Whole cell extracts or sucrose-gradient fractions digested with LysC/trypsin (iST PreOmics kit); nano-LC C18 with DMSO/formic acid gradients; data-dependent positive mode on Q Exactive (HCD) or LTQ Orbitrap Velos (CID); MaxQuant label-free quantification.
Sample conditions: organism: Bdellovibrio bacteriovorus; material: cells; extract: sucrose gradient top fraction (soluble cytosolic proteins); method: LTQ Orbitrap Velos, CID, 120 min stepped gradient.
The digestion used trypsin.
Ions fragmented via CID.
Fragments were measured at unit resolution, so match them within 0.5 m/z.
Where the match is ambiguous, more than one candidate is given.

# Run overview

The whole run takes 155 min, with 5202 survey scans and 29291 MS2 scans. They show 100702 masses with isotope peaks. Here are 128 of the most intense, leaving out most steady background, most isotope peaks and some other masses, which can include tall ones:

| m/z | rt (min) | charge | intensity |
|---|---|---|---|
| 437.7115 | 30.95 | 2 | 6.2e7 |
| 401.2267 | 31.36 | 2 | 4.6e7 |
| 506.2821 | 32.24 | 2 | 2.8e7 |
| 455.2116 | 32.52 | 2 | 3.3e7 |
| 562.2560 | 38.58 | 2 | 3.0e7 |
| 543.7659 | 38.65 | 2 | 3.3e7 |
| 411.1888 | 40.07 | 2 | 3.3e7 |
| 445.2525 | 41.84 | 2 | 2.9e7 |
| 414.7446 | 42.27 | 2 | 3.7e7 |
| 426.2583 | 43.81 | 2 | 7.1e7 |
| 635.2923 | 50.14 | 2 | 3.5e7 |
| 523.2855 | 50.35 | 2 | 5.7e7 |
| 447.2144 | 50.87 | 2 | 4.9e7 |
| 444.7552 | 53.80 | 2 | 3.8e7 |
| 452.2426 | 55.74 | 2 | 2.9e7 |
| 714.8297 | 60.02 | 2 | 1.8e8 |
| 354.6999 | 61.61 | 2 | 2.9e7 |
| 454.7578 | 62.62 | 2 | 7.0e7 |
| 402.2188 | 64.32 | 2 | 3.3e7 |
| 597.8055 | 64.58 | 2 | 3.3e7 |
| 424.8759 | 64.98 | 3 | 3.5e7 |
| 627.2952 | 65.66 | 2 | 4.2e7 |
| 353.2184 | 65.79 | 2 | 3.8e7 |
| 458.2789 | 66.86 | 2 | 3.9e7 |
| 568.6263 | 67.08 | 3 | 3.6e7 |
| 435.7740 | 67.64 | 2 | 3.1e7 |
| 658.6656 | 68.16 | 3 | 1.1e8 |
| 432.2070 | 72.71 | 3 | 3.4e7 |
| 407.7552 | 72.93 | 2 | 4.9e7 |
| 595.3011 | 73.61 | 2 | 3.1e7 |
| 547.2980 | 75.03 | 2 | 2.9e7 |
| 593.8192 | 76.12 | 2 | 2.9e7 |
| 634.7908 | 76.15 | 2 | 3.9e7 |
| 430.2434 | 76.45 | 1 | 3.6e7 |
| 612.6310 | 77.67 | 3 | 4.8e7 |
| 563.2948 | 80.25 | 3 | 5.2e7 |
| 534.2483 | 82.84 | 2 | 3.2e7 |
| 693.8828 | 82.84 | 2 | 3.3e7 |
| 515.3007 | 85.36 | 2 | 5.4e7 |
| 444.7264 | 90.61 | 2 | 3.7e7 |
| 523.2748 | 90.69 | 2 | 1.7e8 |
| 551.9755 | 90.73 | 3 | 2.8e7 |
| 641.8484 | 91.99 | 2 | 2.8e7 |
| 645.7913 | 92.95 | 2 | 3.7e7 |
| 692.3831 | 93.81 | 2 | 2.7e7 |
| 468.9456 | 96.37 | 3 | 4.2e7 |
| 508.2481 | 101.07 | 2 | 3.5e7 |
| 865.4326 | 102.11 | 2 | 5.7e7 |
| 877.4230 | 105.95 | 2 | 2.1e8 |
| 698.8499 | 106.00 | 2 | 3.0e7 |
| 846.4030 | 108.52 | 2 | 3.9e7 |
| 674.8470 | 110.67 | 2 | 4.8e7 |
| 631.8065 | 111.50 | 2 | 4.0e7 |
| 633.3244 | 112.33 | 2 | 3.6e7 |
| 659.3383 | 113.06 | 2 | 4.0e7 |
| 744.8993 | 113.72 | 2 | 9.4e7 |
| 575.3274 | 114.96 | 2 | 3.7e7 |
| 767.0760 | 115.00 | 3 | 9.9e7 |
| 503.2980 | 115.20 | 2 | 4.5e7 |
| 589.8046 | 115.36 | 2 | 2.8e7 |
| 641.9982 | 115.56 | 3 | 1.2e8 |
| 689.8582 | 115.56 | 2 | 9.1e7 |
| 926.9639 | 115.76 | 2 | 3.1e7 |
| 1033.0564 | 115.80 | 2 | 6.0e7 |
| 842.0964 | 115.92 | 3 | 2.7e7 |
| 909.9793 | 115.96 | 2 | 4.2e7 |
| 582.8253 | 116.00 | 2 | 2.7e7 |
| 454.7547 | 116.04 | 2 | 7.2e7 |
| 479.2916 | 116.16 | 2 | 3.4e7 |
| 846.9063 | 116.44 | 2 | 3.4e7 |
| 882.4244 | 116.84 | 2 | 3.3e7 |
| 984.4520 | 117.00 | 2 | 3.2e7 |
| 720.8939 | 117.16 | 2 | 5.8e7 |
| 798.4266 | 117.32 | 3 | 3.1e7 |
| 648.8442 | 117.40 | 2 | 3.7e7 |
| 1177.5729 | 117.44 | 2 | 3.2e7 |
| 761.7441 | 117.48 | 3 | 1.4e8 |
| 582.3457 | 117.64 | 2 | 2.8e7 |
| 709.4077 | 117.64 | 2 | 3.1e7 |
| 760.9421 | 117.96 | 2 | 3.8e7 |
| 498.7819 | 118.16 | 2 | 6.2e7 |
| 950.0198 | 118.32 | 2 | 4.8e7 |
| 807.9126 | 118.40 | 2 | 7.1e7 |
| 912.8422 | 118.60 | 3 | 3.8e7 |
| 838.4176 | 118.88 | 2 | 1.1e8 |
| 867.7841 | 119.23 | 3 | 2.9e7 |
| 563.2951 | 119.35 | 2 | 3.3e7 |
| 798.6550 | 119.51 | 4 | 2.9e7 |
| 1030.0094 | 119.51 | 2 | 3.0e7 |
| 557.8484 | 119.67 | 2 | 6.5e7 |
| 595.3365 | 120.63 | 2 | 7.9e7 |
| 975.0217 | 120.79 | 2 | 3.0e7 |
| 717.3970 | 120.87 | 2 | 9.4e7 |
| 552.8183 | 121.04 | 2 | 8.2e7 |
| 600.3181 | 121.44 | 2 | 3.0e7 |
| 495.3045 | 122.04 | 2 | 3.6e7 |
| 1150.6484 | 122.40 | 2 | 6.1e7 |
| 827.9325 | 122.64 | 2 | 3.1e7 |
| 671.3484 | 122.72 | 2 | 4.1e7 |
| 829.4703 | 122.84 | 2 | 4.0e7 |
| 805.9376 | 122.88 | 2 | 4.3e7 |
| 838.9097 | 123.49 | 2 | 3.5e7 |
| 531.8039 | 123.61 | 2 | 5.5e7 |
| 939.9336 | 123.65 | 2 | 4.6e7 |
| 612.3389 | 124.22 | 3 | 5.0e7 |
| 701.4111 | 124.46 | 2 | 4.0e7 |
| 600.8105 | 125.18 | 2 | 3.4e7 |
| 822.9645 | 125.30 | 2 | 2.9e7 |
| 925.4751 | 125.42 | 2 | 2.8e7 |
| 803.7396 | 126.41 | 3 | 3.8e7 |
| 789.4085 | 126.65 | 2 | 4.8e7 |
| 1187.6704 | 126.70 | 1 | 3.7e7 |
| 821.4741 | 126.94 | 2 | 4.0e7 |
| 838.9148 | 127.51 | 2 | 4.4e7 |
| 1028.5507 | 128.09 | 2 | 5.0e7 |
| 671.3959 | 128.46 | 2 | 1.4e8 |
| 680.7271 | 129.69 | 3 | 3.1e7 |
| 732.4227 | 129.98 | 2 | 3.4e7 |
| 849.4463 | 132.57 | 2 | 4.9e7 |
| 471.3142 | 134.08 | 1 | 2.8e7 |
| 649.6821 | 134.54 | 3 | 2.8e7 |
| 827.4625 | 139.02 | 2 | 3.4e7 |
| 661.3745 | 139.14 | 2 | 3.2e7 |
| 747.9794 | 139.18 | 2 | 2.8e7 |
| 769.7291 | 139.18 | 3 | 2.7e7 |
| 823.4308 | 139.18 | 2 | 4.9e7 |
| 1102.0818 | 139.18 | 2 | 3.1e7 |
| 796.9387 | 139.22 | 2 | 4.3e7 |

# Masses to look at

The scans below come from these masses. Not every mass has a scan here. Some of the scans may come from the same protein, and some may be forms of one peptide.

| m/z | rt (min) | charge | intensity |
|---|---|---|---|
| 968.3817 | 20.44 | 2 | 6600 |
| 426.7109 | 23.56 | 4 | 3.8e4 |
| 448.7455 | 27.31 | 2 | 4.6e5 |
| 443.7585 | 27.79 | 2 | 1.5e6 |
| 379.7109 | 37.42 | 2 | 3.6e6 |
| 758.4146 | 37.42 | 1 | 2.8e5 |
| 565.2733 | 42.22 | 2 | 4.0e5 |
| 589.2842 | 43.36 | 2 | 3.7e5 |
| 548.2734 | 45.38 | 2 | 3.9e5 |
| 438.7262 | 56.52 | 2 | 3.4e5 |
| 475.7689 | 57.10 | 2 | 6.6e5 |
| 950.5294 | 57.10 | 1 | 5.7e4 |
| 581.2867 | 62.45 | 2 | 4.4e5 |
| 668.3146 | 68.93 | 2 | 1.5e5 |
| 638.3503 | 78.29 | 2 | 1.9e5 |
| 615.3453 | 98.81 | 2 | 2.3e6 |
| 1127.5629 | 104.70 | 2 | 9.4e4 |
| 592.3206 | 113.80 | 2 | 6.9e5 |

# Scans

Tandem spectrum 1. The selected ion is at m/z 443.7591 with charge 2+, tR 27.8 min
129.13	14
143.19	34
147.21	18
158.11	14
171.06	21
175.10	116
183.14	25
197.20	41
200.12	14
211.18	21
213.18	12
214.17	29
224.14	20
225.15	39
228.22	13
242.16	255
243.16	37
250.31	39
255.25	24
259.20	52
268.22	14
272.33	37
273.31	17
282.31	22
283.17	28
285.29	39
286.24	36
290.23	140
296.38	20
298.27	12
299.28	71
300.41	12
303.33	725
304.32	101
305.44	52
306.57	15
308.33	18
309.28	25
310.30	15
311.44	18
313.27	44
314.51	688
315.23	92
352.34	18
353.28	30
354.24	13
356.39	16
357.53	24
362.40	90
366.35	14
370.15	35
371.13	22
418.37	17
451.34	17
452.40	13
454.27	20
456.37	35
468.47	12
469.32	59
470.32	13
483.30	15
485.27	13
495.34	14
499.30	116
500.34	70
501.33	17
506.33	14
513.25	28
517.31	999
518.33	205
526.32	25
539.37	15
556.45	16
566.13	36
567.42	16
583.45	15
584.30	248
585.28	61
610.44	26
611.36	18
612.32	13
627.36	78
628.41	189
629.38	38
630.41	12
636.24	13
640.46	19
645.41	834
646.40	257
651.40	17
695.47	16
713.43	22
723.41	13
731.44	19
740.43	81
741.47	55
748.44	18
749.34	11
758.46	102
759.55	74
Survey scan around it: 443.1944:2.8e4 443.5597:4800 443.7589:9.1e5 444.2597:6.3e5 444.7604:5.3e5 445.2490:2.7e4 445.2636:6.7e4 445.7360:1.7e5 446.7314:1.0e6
Proposed peptide: AGIQVDRK (prob. 50%) or KIQVQDR (prob. 45%)
Source protein: Large ribosomal subunit protein bL20 (rplT, Q6MMK3), if the peptide is right
Annotation for the first candidate: y2 = 303.33 | y4 = 517.31 | y4++ = 259.20 | y5 = 645.41 | y6 = 758.46 | b3 = 242.16 | b4 = 370.15 | b5 = 469.32 | b6 = 584.30 | b7 = 740.43 | y2-H2O = 285.29 | y4-H2O = 499.30 | y5-H2O = 627.36 | y5-NH3 = 628.41 | b4-NH3 = 353.28 | a3 = 214.17 | b5 13C = 470.32 | y4 13C = 518.33 | b6 13C = 585.28 | y5-NH3 13C = 629.38 | y5 13C = 646.40

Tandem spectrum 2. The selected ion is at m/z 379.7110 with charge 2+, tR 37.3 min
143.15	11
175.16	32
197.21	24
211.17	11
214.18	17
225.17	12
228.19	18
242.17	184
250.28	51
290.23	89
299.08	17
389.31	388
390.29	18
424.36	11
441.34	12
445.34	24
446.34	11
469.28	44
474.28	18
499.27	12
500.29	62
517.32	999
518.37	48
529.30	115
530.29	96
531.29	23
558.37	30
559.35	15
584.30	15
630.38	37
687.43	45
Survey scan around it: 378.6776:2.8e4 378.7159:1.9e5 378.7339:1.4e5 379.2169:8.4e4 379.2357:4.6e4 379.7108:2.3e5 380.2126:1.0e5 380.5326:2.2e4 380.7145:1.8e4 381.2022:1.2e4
Proposed peptide: AGIQVDR (prob. 99%)
Source protein: Large ribosomal subunit protein bL20 (rplT, Q6MMK3)
Annotation: y1 = 175.16 | y2 = 290.23 | y3 = 389.31 | y4 = 517.32 | y5 = 630.38 | y6 = 687.43 | b3 = 242.17 | b5 = 469.28 | b6 = 584.30 | y4-NH3 = 500.29 | y4-H2O++ = 250.28 | y3 13C = 390.29 | y4 13C = 518.37

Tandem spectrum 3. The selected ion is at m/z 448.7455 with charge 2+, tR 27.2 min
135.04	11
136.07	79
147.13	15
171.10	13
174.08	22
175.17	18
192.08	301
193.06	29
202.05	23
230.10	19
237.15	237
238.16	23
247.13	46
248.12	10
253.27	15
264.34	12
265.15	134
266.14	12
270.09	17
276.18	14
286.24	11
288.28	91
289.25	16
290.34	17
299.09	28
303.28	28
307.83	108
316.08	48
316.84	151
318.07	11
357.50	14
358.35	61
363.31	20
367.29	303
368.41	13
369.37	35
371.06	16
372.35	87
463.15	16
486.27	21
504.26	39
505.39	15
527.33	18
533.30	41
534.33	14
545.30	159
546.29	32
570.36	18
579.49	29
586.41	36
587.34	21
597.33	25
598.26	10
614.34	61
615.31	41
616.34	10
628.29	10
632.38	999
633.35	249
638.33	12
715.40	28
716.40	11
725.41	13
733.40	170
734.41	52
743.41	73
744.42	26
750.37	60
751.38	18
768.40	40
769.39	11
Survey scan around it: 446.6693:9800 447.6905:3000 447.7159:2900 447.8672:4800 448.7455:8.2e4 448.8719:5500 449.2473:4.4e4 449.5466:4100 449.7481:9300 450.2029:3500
Proposed peptide: YTSELRK (prob. 95%)
Source protein: FHA domain-containing protein (Bd0474, Q6MQJ2)
Annotation: y2 = 303.28 | y4 = 545.30 | y5 = 632.38 | y5++ = 316.84 | y6 = 733.40 | y6++ = 367.29 | b2 = 265.15 | b6 = 750.37 | y5-H2O = 614.34 | y5-H2O++ = 307.83 | y6-H2O = 715.40 | b2-H2O = 247.13 | a2 = 237.15 | y4 13C = 546.29 | y5 13C = 633.35 | y6 13C = 734.41 | b6 13C = 751.38

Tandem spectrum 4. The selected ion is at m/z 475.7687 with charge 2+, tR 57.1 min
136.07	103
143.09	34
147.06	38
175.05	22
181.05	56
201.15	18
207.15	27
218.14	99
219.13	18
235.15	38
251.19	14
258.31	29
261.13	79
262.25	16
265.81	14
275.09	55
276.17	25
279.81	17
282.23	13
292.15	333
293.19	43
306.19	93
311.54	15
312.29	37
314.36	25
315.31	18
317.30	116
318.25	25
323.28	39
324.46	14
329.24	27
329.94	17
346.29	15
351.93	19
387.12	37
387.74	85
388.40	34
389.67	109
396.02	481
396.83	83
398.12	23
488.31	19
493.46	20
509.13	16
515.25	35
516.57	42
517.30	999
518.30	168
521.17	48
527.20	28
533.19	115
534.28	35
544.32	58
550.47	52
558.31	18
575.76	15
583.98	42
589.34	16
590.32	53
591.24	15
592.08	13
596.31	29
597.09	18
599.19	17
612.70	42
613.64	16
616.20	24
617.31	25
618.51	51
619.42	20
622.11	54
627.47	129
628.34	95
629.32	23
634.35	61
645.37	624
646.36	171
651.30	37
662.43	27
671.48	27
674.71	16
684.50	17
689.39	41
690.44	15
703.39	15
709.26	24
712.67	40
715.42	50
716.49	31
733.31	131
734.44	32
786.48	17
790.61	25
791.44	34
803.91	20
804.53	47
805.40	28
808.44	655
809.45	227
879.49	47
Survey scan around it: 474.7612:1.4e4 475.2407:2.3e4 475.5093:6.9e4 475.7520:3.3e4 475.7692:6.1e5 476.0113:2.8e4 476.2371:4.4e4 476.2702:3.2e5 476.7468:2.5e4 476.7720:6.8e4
Proposed peptide: AAYQSLVAK (prob. 99%)
Source protein: FHA domain-containing protein (Bd0474, Q6MQJ2)
Annotation: y1 = 147.06 | y2 = 218.14 | y3 = 317.30 | y5 = 517.30 | y6 = 645.37 | y7 = 808.44 | y8 = 879.49 | b2 = 143.09 | b3 = 306.19 | b5 = 521.17 | b6 = 634.35 | b7 = 733.31 | b8 = 804.53 | y6-H2O = 627.47 | y7-NH3 = 791.44 | b6-NH3 = 617.31 | b7-H2O = 715.42 | Imm-Y = 136.07 | y5 13C = 518.30 | y6 13C = 646.36 | b7 13C = 734.44 | b8 13C = 805.40 | y7 13C = 809.45

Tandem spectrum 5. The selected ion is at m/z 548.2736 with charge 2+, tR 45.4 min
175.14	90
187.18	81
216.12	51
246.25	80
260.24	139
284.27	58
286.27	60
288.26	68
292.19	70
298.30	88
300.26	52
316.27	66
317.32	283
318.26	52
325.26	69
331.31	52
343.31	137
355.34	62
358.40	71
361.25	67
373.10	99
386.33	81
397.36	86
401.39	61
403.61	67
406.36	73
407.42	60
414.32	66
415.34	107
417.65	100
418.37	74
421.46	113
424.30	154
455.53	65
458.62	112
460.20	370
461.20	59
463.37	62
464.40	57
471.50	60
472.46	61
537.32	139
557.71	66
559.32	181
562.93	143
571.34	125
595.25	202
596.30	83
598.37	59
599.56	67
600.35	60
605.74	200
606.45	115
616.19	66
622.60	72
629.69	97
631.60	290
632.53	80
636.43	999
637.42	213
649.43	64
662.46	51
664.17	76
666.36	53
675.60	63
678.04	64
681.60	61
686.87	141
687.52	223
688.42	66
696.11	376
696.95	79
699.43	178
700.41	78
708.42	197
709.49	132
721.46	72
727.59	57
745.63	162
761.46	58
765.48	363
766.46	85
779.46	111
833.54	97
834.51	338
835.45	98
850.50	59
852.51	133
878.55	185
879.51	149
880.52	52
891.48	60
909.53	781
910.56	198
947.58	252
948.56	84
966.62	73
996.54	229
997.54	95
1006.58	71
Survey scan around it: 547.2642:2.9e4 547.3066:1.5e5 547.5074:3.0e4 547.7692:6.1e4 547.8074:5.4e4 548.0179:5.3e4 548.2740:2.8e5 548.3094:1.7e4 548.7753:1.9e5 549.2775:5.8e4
Proposed peptide: VSGSEVGYAAR (prob. 99%)
Source protein: Cytochrome c domain-containing protein (Bd2529, Q6MK81)
Annotation: y1 = 175.14 | y2 = 246.25 | y3 = 317.32 | y5 = 537.32 | y6 = 636.43 | y7 = 765.48 | y8 = 852.51 | y9 = 909.53 | y10 = 996.54 | b2 = 187.18 | b4 = 331.31 | b5 = 460.20 | b6 = 559.32 | b8 = 779.46 | b9 = 850.50 | y3-NH3 = 300.26 | y4-NH3 = 463.37 | y8-H2O = 834.51 | y9-H2O = 891.48 | b7-H2O = 598.37 | b8-H2O = 761.46 | a3 = 216.12 | b5 13C = 461.20 | y6 13C = 637.42 | y7 13C = 766.46 | y9 13C = 910.56 | y10 13C = 997.54

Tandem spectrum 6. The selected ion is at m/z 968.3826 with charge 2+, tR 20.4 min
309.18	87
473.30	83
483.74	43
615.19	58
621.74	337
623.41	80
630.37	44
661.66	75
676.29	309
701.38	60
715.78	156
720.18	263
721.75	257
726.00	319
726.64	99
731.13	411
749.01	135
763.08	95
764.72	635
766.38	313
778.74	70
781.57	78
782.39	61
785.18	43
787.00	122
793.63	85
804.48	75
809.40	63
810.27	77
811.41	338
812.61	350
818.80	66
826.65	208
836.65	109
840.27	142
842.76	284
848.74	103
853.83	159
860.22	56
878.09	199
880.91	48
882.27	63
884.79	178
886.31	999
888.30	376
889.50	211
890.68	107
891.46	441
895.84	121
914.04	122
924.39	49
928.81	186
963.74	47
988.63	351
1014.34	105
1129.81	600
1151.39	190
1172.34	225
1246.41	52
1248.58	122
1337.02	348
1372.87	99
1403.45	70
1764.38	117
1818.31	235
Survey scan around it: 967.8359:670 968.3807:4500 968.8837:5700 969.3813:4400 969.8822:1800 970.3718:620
Proposed peptide: no reliable match

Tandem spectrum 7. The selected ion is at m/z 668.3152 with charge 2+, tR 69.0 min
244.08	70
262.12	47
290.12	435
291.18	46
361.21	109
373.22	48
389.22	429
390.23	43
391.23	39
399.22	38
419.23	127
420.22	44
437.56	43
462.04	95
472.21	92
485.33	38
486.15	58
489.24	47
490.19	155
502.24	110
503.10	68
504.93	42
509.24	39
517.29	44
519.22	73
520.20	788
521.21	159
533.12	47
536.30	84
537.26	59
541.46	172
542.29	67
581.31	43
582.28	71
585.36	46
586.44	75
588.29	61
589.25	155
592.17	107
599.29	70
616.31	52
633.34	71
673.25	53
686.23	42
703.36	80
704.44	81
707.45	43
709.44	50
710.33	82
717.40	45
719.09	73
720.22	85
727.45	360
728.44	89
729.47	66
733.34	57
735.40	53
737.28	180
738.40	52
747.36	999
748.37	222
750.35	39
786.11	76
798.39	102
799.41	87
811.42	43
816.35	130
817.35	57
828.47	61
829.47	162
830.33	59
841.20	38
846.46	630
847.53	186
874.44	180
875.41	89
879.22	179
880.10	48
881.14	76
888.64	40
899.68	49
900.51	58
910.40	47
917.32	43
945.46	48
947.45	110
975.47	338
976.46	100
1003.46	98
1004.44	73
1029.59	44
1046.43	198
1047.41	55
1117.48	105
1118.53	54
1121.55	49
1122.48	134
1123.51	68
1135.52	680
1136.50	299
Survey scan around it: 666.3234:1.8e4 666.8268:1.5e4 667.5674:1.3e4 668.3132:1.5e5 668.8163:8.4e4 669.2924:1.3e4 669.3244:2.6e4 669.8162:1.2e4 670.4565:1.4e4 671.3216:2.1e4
Proposed peptide: TVC(cam)EVNLTEDR (prob. 99%)
Source protein: FHA domain-containing protein (Bd0474, Q6MQJ2)
Annotation: y2 = 290.12 | y3 = 419.23 | y4 = 520.20 | y5 = 633.34 | y6 = 747.36 | y7 = 846.46 | y8 = 975.47 | y9 = 1135.52 | b3 = 361.21 | b4 = 490.19 | b5 = 589.25 | b6 = 703.36 | b7 = 816.35 | b9 = 1046.43 | y4-H2O = 502.24 | y5-NH3 = 616.31 | y7-H2O = 828.47 | y9-H2O = 1117.48 | b4-H2O = 472.21 | b6-NH3 = 686.23 | b7-H2O = 798.39 | y3 13C = 420.22 | y4 13C = 521.21 | y6 13C = 748.37 | b7 13C = 817.35 | y7 13C = 847.53 | y8 13C = 976.46 | b9 13C = 1047.41 | y9 13C = 1136.50

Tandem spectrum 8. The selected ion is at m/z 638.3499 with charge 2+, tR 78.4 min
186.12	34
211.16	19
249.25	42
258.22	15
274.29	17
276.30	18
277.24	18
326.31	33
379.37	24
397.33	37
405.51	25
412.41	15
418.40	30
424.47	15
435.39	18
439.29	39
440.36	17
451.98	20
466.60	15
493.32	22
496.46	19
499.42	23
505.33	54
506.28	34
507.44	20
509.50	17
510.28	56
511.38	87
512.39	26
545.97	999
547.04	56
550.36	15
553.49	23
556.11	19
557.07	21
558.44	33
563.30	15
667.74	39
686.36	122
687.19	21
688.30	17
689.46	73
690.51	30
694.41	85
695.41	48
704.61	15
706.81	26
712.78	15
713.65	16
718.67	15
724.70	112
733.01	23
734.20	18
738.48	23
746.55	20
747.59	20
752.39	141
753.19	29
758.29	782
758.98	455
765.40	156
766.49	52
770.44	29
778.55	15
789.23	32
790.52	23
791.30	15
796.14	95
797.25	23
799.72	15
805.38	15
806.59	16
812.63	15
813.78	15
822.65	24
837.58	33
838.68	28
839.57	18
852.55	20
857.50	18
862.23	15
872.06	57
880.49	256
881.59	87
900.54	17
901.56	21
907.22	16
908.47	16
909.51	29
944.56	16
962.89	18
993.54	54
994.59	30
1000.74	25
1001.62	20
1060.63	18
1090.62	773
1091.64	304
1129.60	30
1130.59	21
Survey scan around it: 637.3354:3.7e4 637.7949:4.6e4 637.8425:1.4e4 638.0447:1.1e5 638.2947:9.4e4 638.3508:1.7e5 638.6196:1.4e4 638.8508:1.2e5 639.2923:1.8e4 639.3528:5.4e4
Proposed peptide: GKPLDAIAAYEK (prob. 99%)
Source protein: FHA domain-containing protein (Bd0474, Q6MQJ2)
Annotation: y3 = 439.29 | y4 = 510.28 | y6 = 694.41 | y7 = 765.40 | y8 = 880.49 | y9 = 993.54 | y10 = 1090.62 | y10++ = 545.97 | b2 = 186.12 | b5 = 511.38 | b7 = 695.41 | b8 = 766.49 | b9 = 837.58 | b11 = 1129.60 | b4-NH3 = 379.37 | a8 = 738.48 | b5 13C = 512.39 | y8 13C = 881.59 | y9 13C = 994.59 | y10 13C = 1091.64 | b11 13C = 1130.59

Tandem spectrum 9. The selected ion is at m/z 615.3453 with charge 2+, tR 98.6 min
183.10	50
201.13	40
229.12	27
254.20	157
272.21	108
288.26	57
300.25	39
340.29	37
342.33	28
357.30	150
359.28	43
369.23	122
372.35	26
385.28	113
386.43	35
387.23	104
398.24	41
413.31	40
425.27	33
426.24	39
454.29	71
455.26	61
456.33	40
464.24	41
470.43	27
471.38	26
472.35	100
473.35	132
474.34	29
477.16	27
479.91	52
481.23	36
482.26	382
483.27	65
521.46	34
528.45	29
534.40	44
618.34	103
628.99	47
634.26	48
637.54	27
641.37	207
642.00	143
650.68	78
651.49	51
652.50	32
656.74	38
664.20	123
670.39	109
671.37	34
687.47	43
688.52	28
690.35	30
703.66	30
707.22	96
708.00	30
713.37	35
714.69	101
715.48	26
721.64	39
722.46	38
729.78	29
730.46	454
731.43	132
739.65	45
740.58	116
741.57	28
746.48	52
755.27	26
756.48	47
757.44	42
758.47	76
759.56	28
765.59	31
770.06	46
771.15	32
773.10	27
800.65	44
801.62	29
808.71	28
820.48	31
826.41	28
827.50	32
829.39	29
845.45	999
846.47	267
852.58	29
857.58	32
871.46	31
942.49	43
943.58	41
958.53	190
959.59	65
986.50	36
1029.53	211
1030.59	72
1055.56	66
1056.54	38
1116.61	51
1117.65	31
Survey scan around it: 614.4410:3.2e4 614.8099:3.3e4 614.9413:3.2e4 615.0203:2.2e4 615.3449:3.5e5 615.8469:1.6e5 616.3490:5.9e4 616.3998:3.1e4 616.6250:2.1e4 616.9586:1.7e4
Proposed peptide: ISAIDIGSNAIR (prob. 90%)
Source protein: Ppx protein (ppx, Q6MP50)
Annotation: y2 = 288.26 | y3 = 359.28 | y4 = 473.35 | y7 = 730.46 | y8 = 845.45 | y9 = 958.53 | y10 = 1029.53 | y11 = 1116.61 | b2 = 201.13 | b3 = 272.21 | b4 = 385.28 | b7 = 670.39 | b8 = 757.44 | b9 = 871.46 | b10 = 942.49 | b11 = 1055.56 | y7-NH3 = 713.37 | y8-H2O = 827.50 | b2-H2O = 183.10 | b3-H2O = 254.20 | b5-H2O = 482.26 | a4 = 357.30 | a5 = 472.35 | b4 13C = 386.43 | y4 13C = 474.34 | b5-H2O 13C = 483.27 | b7 13C = 671.37 | y7 13C = 731.43 | y8 13C = 846.47 | y9 13C = 959.59 | y10 13C = 1030.59 | b11 13C = 1056.54 | y11 13C = 1117.65

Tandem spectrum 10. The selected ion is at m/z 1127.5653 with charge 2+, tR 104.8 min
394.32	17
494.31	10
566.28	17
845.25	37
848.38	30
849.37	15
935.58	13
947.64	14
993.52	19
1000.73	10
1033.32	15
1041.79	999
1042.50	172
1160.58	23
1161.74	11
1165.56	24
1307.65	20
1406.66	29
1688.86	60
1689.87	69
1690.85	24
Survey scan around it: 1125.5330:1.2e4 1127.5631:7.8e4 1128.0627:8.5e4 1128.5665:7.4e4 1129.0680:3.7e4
Proposed peptide: TAPPAQPGQVM(ox)APGSPQELFSK (prob. 90%)
Source protein: FHA domain-containing protein (Bd0474, Q6MQJ2)
Annotation: y4 = 494.31 | y11 = 1160.58 | y12 = 1307.65 | y16 = 1688.86 | y16++ = 845.25 | y20++ = 1041.79 | b6 = 566.28 | b12 = 1165.56 | y11 13C = 1161.74 | y16 13C = 1689.87

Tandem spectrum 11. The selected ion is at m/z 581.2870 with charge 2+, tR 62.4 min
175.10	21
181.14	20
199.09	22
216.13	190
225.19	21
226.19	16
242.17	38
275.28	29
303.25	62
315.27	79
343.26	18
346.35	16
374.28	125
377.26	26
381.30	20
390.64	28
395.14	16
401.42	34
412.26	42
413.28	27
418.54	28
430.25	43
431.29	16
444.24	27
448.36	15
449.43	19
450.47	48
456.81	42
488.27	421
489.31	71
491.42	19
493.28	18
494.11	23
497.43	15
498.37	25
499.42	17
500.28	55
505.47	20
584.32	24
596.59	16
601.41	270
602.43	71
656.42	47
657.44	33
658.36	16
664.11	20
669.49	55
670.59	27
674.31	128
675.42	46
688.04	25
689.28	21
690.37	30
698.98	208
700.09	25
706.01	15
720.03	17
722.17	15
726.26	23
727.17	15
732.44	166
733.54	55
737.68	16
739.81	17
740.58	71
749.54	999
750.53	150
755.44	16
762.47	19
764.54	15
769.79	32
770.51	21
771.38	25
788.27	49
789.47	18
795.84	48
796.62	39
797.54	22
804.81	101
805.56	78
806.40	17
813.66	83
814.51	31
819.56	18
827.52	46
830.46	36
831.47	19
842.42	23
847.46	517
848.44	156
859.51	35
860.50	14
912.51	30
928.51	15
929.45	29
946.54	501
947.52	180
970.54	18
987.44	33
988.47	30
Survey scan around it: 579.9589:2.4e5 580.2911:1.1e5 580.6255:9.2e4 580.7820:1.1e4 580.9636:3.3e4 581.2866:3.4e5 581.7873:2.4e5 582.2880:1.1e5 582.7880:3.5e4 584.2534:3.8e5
Proposed peptide: SQVDMLNAQR (prob. 99%)
Source protein: FHA domain-containing protein (Bd0474, Q6MQJ2)
Annotation: y1 = 175.10 | y2 = 303.25 | y3 = 374.28 | y4 = 488.27 | y5 = 601.41 | y6 = 732.44 | y7 = 847.46 | y8 = 946.54 | b2 = 216.13 | b3 = 315.27 | b4 = 430.25 | b6 = 674.31 | b8 = 859.51 | b9 = 987.44 | y7-NH3 = 830.46 | b2-NH3 = 199.09 | b4-H2O = 412.26 | b6-H2O = 656.42 | b7-NH3 = 771.38 | b8-NH3 = 842.42 | b4 13C = 431.29 | y4 13C = 489.31 | y5 13C = 602.43 | b6 13C = 675.42 | y6 13C = 733.54 | y7-NH3 13C = 831.47 | y7 13C = 848.44 | b8 13C = 860.50 | y8 13C = 947.52

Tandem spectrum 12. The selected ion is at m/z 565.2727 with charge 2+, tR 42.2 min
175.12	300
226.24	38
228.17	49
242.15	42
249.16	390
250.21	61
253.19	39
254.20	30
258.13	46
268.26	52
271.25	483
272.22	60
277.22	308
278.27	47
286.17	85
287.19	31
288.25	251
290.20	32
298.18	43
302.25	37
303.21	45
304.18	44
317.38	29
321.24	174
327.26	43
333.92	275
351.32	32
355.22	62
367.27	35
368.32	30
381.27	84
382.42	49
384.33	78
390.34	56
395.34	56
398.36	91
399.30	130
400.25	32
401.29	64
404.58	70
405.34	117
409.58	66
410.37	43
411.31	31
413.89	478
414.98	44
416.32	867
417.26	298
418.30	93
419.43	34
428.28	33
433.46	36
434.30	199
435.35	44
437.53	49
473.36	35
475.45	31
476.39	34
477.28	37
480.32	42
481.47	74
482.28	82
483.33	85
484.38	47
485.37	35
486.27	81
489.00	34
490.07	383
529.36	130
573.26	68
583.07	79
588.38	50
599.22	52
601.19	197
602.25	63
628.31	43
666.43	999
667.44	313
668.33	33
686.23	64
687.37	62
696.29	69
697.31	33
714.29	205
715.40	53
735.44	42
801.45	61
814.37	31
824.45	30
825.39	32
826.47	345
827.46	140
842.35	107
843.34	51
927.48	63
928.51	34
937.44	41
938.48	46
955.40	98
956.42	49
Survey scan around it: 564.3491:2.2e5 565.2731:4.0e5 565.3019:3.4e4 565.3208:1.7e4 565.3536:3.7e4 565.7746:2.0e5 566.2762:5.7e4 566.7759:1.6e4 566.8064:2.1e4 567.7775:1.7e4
Proposed peptide: DSTC(cam)HIQIR (prob. 85%) or ESSC(cam)HIQIR (prob. 15%)
Source protein: FHA domain-containing protein (Bd0474, Q6MQJ2)
Annotation for the first candidate: y2 = 288.25 | y3 = 416.32 | y4 = 529.36 | y5 = 666.43 | y5++ = 333.92 | y6 = 826.47 | y6++ = 413.89 | b5 = 601.19 | b6 = 714.29 | b7 = 842.35 | b8 = 955.40 | y3-H2O = 398.36 | y3-NH3 = 399.30 | b3-H2O = 286.17 | b6-H2O = 696.29 | b7-NH3 = 825.39 | b8-H2O = 937.44 | b8-NH3 = 938.48 | y1 or a2 = 175.12 | y3-NH3 13C = 400.25 | y3 13C = 417.26 | b5 13C = 602.25 | y5 13C = 667.44 | b6-H2O 13C = 697.31 | b6 13C = 715.40 | y6 13C = 827.46 | b7 13C = 843.34 | b8 13C = 956.42

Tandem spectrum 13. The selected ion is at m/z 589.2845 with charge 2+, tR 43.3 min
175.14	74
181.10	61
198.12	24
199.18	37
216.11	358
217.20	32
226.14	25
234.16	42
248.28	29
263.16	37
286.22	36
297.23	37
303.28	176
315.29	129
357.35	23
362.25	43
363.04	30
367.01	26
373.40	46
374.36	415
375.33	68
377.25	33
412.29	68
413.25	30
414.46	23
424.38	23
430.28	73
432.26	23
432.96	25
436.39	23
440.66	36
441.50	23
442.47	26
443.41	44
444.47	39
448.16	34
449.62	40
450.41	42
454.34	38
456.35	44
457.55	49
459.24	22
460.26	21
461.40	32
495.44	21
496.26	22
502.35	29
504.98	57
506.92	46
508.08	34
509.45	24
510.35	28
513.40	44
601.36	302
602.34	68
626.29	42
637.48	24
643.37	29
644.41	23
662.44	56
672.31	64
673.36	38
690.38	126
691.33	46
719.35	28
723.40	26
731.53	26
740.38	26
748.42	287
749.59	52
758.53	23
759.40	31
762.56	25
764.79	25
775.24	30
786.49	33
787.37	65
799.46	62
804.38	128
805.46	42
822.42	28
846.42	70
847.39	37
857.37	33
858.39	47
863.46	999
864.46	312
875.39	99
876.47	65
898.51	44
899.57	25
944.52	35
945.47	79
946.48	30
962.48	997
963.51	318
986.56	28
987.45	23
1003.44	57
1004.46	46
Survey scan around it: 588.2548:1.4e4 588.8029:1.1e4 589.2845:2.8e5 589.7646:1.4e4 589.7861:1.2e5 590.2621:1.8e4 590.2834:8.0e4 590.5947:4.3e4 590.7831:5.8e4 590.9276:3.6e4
Against scan 11, this peptide measures about 15.99 Da heavier. Shared peaks include scan 11's b2, b3, b4, y1, y2, y3 and y5. Moved by the same mass: that scan's b6 to 690.38, b8 to 875.39, b9 to 1003.44, y6 to 748.42, y7 to 863.46.
Proposed peptide: SQVDM(ox)LNAQR (prob. 99%)
Source protein: FHA domain-containing protein (Bd0474, Q6MQJ2)
Annotation: y1 = 175.14 | y2 = 303.28 | y3 = 374.36 | y5 = 601.36 | y6 = 748.42 | y7 = 863.46 | y8 = 962.48 | b2 = 216.11 | b3 = 315.29 | b4 = 430.28 | b6 = 690.38 | b7 = 804.38 | b8 = 875.39 | b9 = 1003.44 | y2-NH3 = 286.22 | y7-NH3 = 846.42 | y8-H2O = 944.52 | y8-NH3 = 945.47 | b2-H2O = 198.12 | b2-NH3 = 199.18 | b3-H2O = 297.23 | b4-H2O = 412.29 | b6-H2O = 672.31 | b7-NH3 = 787.37 | b8-NH3 = 858.39 | y3 13C = 375.33 | y5 13C = 602.34 | b6 13C = 691.33 | y6 13C = 749.59 | b7 13C = 805.46 | y7 13C = 864.46 | b8 13C = 876.47 | y8-NH3 13C = 946.48 | y8 13C = 963.51 | b9 13C = 1004.46

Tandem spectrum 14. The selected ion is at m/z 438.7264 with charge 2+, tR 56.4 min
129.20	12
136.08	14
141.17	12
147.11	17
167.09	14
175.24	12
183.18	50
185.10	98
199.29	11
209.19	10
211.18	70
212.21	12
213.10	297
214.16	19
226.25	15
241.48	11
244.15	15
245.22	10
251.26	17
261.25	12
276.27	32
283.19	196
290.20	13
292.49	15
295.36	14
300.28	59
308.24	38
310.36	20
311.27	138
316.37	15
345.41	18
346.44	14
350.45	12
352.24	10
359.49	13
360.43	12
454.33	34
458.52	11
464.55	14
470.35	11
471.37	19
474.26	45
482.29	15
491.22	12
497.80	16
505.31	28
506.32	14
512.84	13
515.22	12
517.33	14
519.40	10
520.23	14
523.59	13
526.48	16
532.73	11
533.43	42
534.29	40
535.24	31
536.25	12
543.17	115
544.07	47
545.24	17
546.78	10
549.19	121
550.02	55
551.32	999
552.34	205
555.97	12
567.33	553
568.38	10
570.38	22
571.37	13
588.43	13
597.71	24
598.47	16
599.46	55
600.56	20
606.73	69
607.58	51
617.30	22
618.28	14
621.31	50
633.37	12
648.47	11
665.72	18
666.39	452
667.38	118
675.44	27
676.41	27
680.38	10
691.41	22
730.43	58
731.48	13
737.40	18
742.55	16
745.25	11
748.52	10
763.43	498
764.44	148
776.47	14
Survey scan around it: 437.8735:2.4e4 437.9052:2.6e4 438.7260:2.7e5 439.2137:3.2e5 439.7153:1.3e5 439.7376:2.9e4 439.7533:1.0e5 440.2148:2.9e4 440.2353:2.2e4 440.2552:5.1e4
Proposed peptide: LPDPSGYK (prob. 99%)
Source protein: FHA domain-containing protein (Bd0474, Q6MQJ2)
Annotation: y2 = 310.36 | y4 = 454.33 | y5 = 551.32 | y5++ = 276.27 | y6 = 666.39 | y7 = 763.43 | b2 = 211.18 | b6 = 567.33 | b7 = 730.43 | b3-H2O = 308.24 | b6-H2O = 549.19 | a2 = 183.18 | b6-H2O 13C = 550.02 | y5 13C = 552.34 | b6 13C = 568.38 | y6 13C = 667.38 | b7 13C = 731.48 | y7 13C = 764.44

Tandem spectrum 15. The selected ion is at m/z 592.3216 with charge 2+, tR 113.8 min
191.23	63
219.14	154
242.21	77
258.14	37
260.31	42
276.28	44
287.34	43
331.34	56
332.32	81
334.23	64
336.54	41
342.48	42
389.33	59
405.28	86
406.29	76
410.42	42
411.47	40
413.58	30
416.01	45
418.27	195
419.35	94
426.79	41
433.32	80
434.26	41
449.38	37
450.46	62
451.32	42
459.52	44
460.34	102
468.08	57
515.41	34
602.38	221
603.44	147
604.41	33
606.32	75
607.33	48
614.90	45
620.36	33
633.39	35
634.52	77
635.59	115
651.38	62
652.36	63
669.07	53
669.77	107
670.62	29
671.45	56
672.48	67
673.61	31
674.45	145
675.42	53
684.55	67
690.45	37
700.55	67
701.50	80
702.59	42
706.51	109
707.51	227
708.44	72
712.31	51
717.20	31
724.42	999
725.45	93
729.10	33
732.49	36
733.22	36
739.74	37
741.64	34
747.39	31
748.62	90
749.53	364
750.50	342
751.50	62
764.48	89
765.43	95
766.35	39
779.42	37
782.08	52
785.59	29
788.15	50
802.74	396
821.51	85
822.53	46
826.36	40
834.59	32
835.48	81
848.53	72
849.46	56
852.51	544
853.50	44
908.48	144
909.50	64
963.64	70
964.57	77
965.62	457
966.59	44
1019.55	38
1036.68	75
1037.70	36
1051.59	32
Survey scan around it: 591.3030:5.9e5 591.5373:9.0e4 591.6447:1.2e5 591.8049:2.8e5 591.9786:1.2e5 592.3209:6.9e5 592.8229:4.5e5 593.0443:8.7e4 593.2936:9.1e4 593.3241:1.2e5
Proposed peptide: FALQFTSIEK (prob. 99%)
Source protein: Cytochrome c domain-containing protein (Bd2529, Q6MK81)
Annotation: y2 = 276.28 | y3 = 389.33 | y6 = 724.42 | y7 = 852.51 | y8 = 965.62 | y9 = 1036.68 | b2 = 219.14 | b3 = 332.32 | b4 = 460.34 | b6 = 708.44 | b8 = 908.48 | y2-H2O = 258.14 | y6-H2O = 706.51 | y6-NH3 = 707.51 | y7-NH3 = 835.48 | b6-H2O = 690.45 | a2 = 191.23 | y6 13C = 725.45 | y7 13C = 853.50 | b8 13C = 909.50 | y8 13C = 966.59

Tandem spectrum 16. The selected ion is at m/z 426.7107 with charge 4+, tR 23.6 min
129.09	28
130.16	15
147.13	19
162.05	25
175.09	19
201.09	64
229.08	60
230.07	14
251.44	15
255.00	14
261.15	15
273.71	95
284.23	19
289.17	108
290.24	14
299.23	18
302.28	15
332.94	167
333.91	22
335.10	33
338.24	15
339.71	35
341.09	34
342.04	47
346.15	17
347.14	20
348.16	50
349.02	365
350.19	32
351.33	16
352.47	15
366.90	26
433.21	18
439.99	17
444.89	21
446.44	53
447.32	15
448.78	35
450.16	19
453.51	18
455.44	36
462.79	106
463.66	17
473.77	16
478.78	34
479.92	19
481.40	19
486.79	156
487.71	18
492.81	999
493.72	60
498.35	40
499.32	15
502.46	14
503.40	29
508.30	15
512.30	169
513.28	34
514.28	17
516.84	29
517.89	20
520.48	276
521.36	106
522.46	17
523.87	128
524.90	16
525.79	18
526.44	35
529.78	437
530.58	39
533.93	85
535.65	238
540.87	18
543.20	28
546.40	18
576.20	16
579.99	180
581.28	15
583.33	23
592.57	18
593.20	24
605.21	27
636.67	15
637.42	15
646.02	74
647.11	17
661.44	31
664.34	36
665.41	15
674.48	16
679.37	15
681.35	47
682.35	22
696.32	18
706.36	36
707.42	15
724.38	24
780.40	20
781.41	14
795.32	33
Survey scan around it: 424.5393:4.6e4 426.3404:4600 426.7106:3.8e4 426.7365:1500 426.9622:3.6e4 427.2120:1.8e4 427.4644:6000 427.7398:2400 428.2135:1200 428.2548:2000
Proposed peptide: no peptide assigned

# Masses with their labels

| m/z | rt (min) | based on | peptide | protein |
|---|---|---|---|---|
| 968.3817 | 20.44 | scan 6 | unknown | - |
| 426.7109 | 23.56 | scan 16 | unknown | - |
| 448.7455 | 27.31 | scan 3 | YTSELRK | FHA domain-containing protein (Q6MQJ2) |
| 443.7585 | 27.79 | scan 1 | AGIQVDRK (uncertain) | rplT, if the peptide is right |
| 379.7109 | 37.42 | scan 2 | AGIQVDR | rplT |
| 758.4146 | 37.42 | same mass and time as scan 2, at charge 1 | AGIQVDR | rplT |
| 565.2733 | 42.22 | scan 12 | DSTC(cam)HIQIR | FHA domain-containing protein (Q6MQJ2) |
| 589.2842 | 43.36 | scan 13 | SQVDM(ox)LNAQR | FHA domain-containing protein (Q6MQJ2) |
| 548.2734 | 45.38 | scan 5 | VSGSEVGYAAR | Cytochrome c domain-containing protein (Q6MK81) |
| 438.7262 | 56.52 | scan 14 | LPDPSGYK | FHA domain-containing protein (Q6MQJ2) |
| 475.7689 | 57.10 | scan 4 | AAYQSLVAK | FHA domain-containing protein (Q6MQJ2) |
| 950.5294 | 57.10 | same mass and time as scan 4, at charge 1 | AAYQSLVAK | FHA domain-containing protein (Q6MQJ2) |
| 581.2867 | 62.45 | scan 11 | SQVDMLNAQR | FHA domain-containing protein (Q6MQJ2) |
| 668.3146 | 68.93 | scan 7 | TVC(cam)EVNLTEDR | FHA domain-containing protein (Q6MQJ2) |
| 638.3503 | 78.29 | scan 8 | GKPLDAIAAYEK | FHA domain-containing protein (Q6MQJ2) |
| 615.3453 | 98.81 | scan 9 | ISAIDIGSNAIR | ppx |
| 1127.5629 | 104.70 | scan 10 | TAPPAQPGQVM(ox)APGSPQELFSK | FHA domain-containing protein (Q6MQJ2) |
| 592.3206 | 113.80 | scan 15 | FALQFTSIEK | Cytochrome c domain-containing protein (Q6MK81) |

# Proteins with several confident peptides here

- Scans 3, 4, 7, 8, 10, 11, 12, 13 and 14: 8 peptides of FHA domain-containing protein (Bd0474, Q6MQJ2). These scans cover residues 12-22, 170-178, 343-364, 485-494, 502-510, 525-536, 542-549 and 610-616 of its 674 residues.
- Scans 5 and 15: 2 peptides of Cytochrome c domain-containing protein (Bd2529, Q6MK81). These scans cover residues 226-236 and 304-313 of its 419 residues.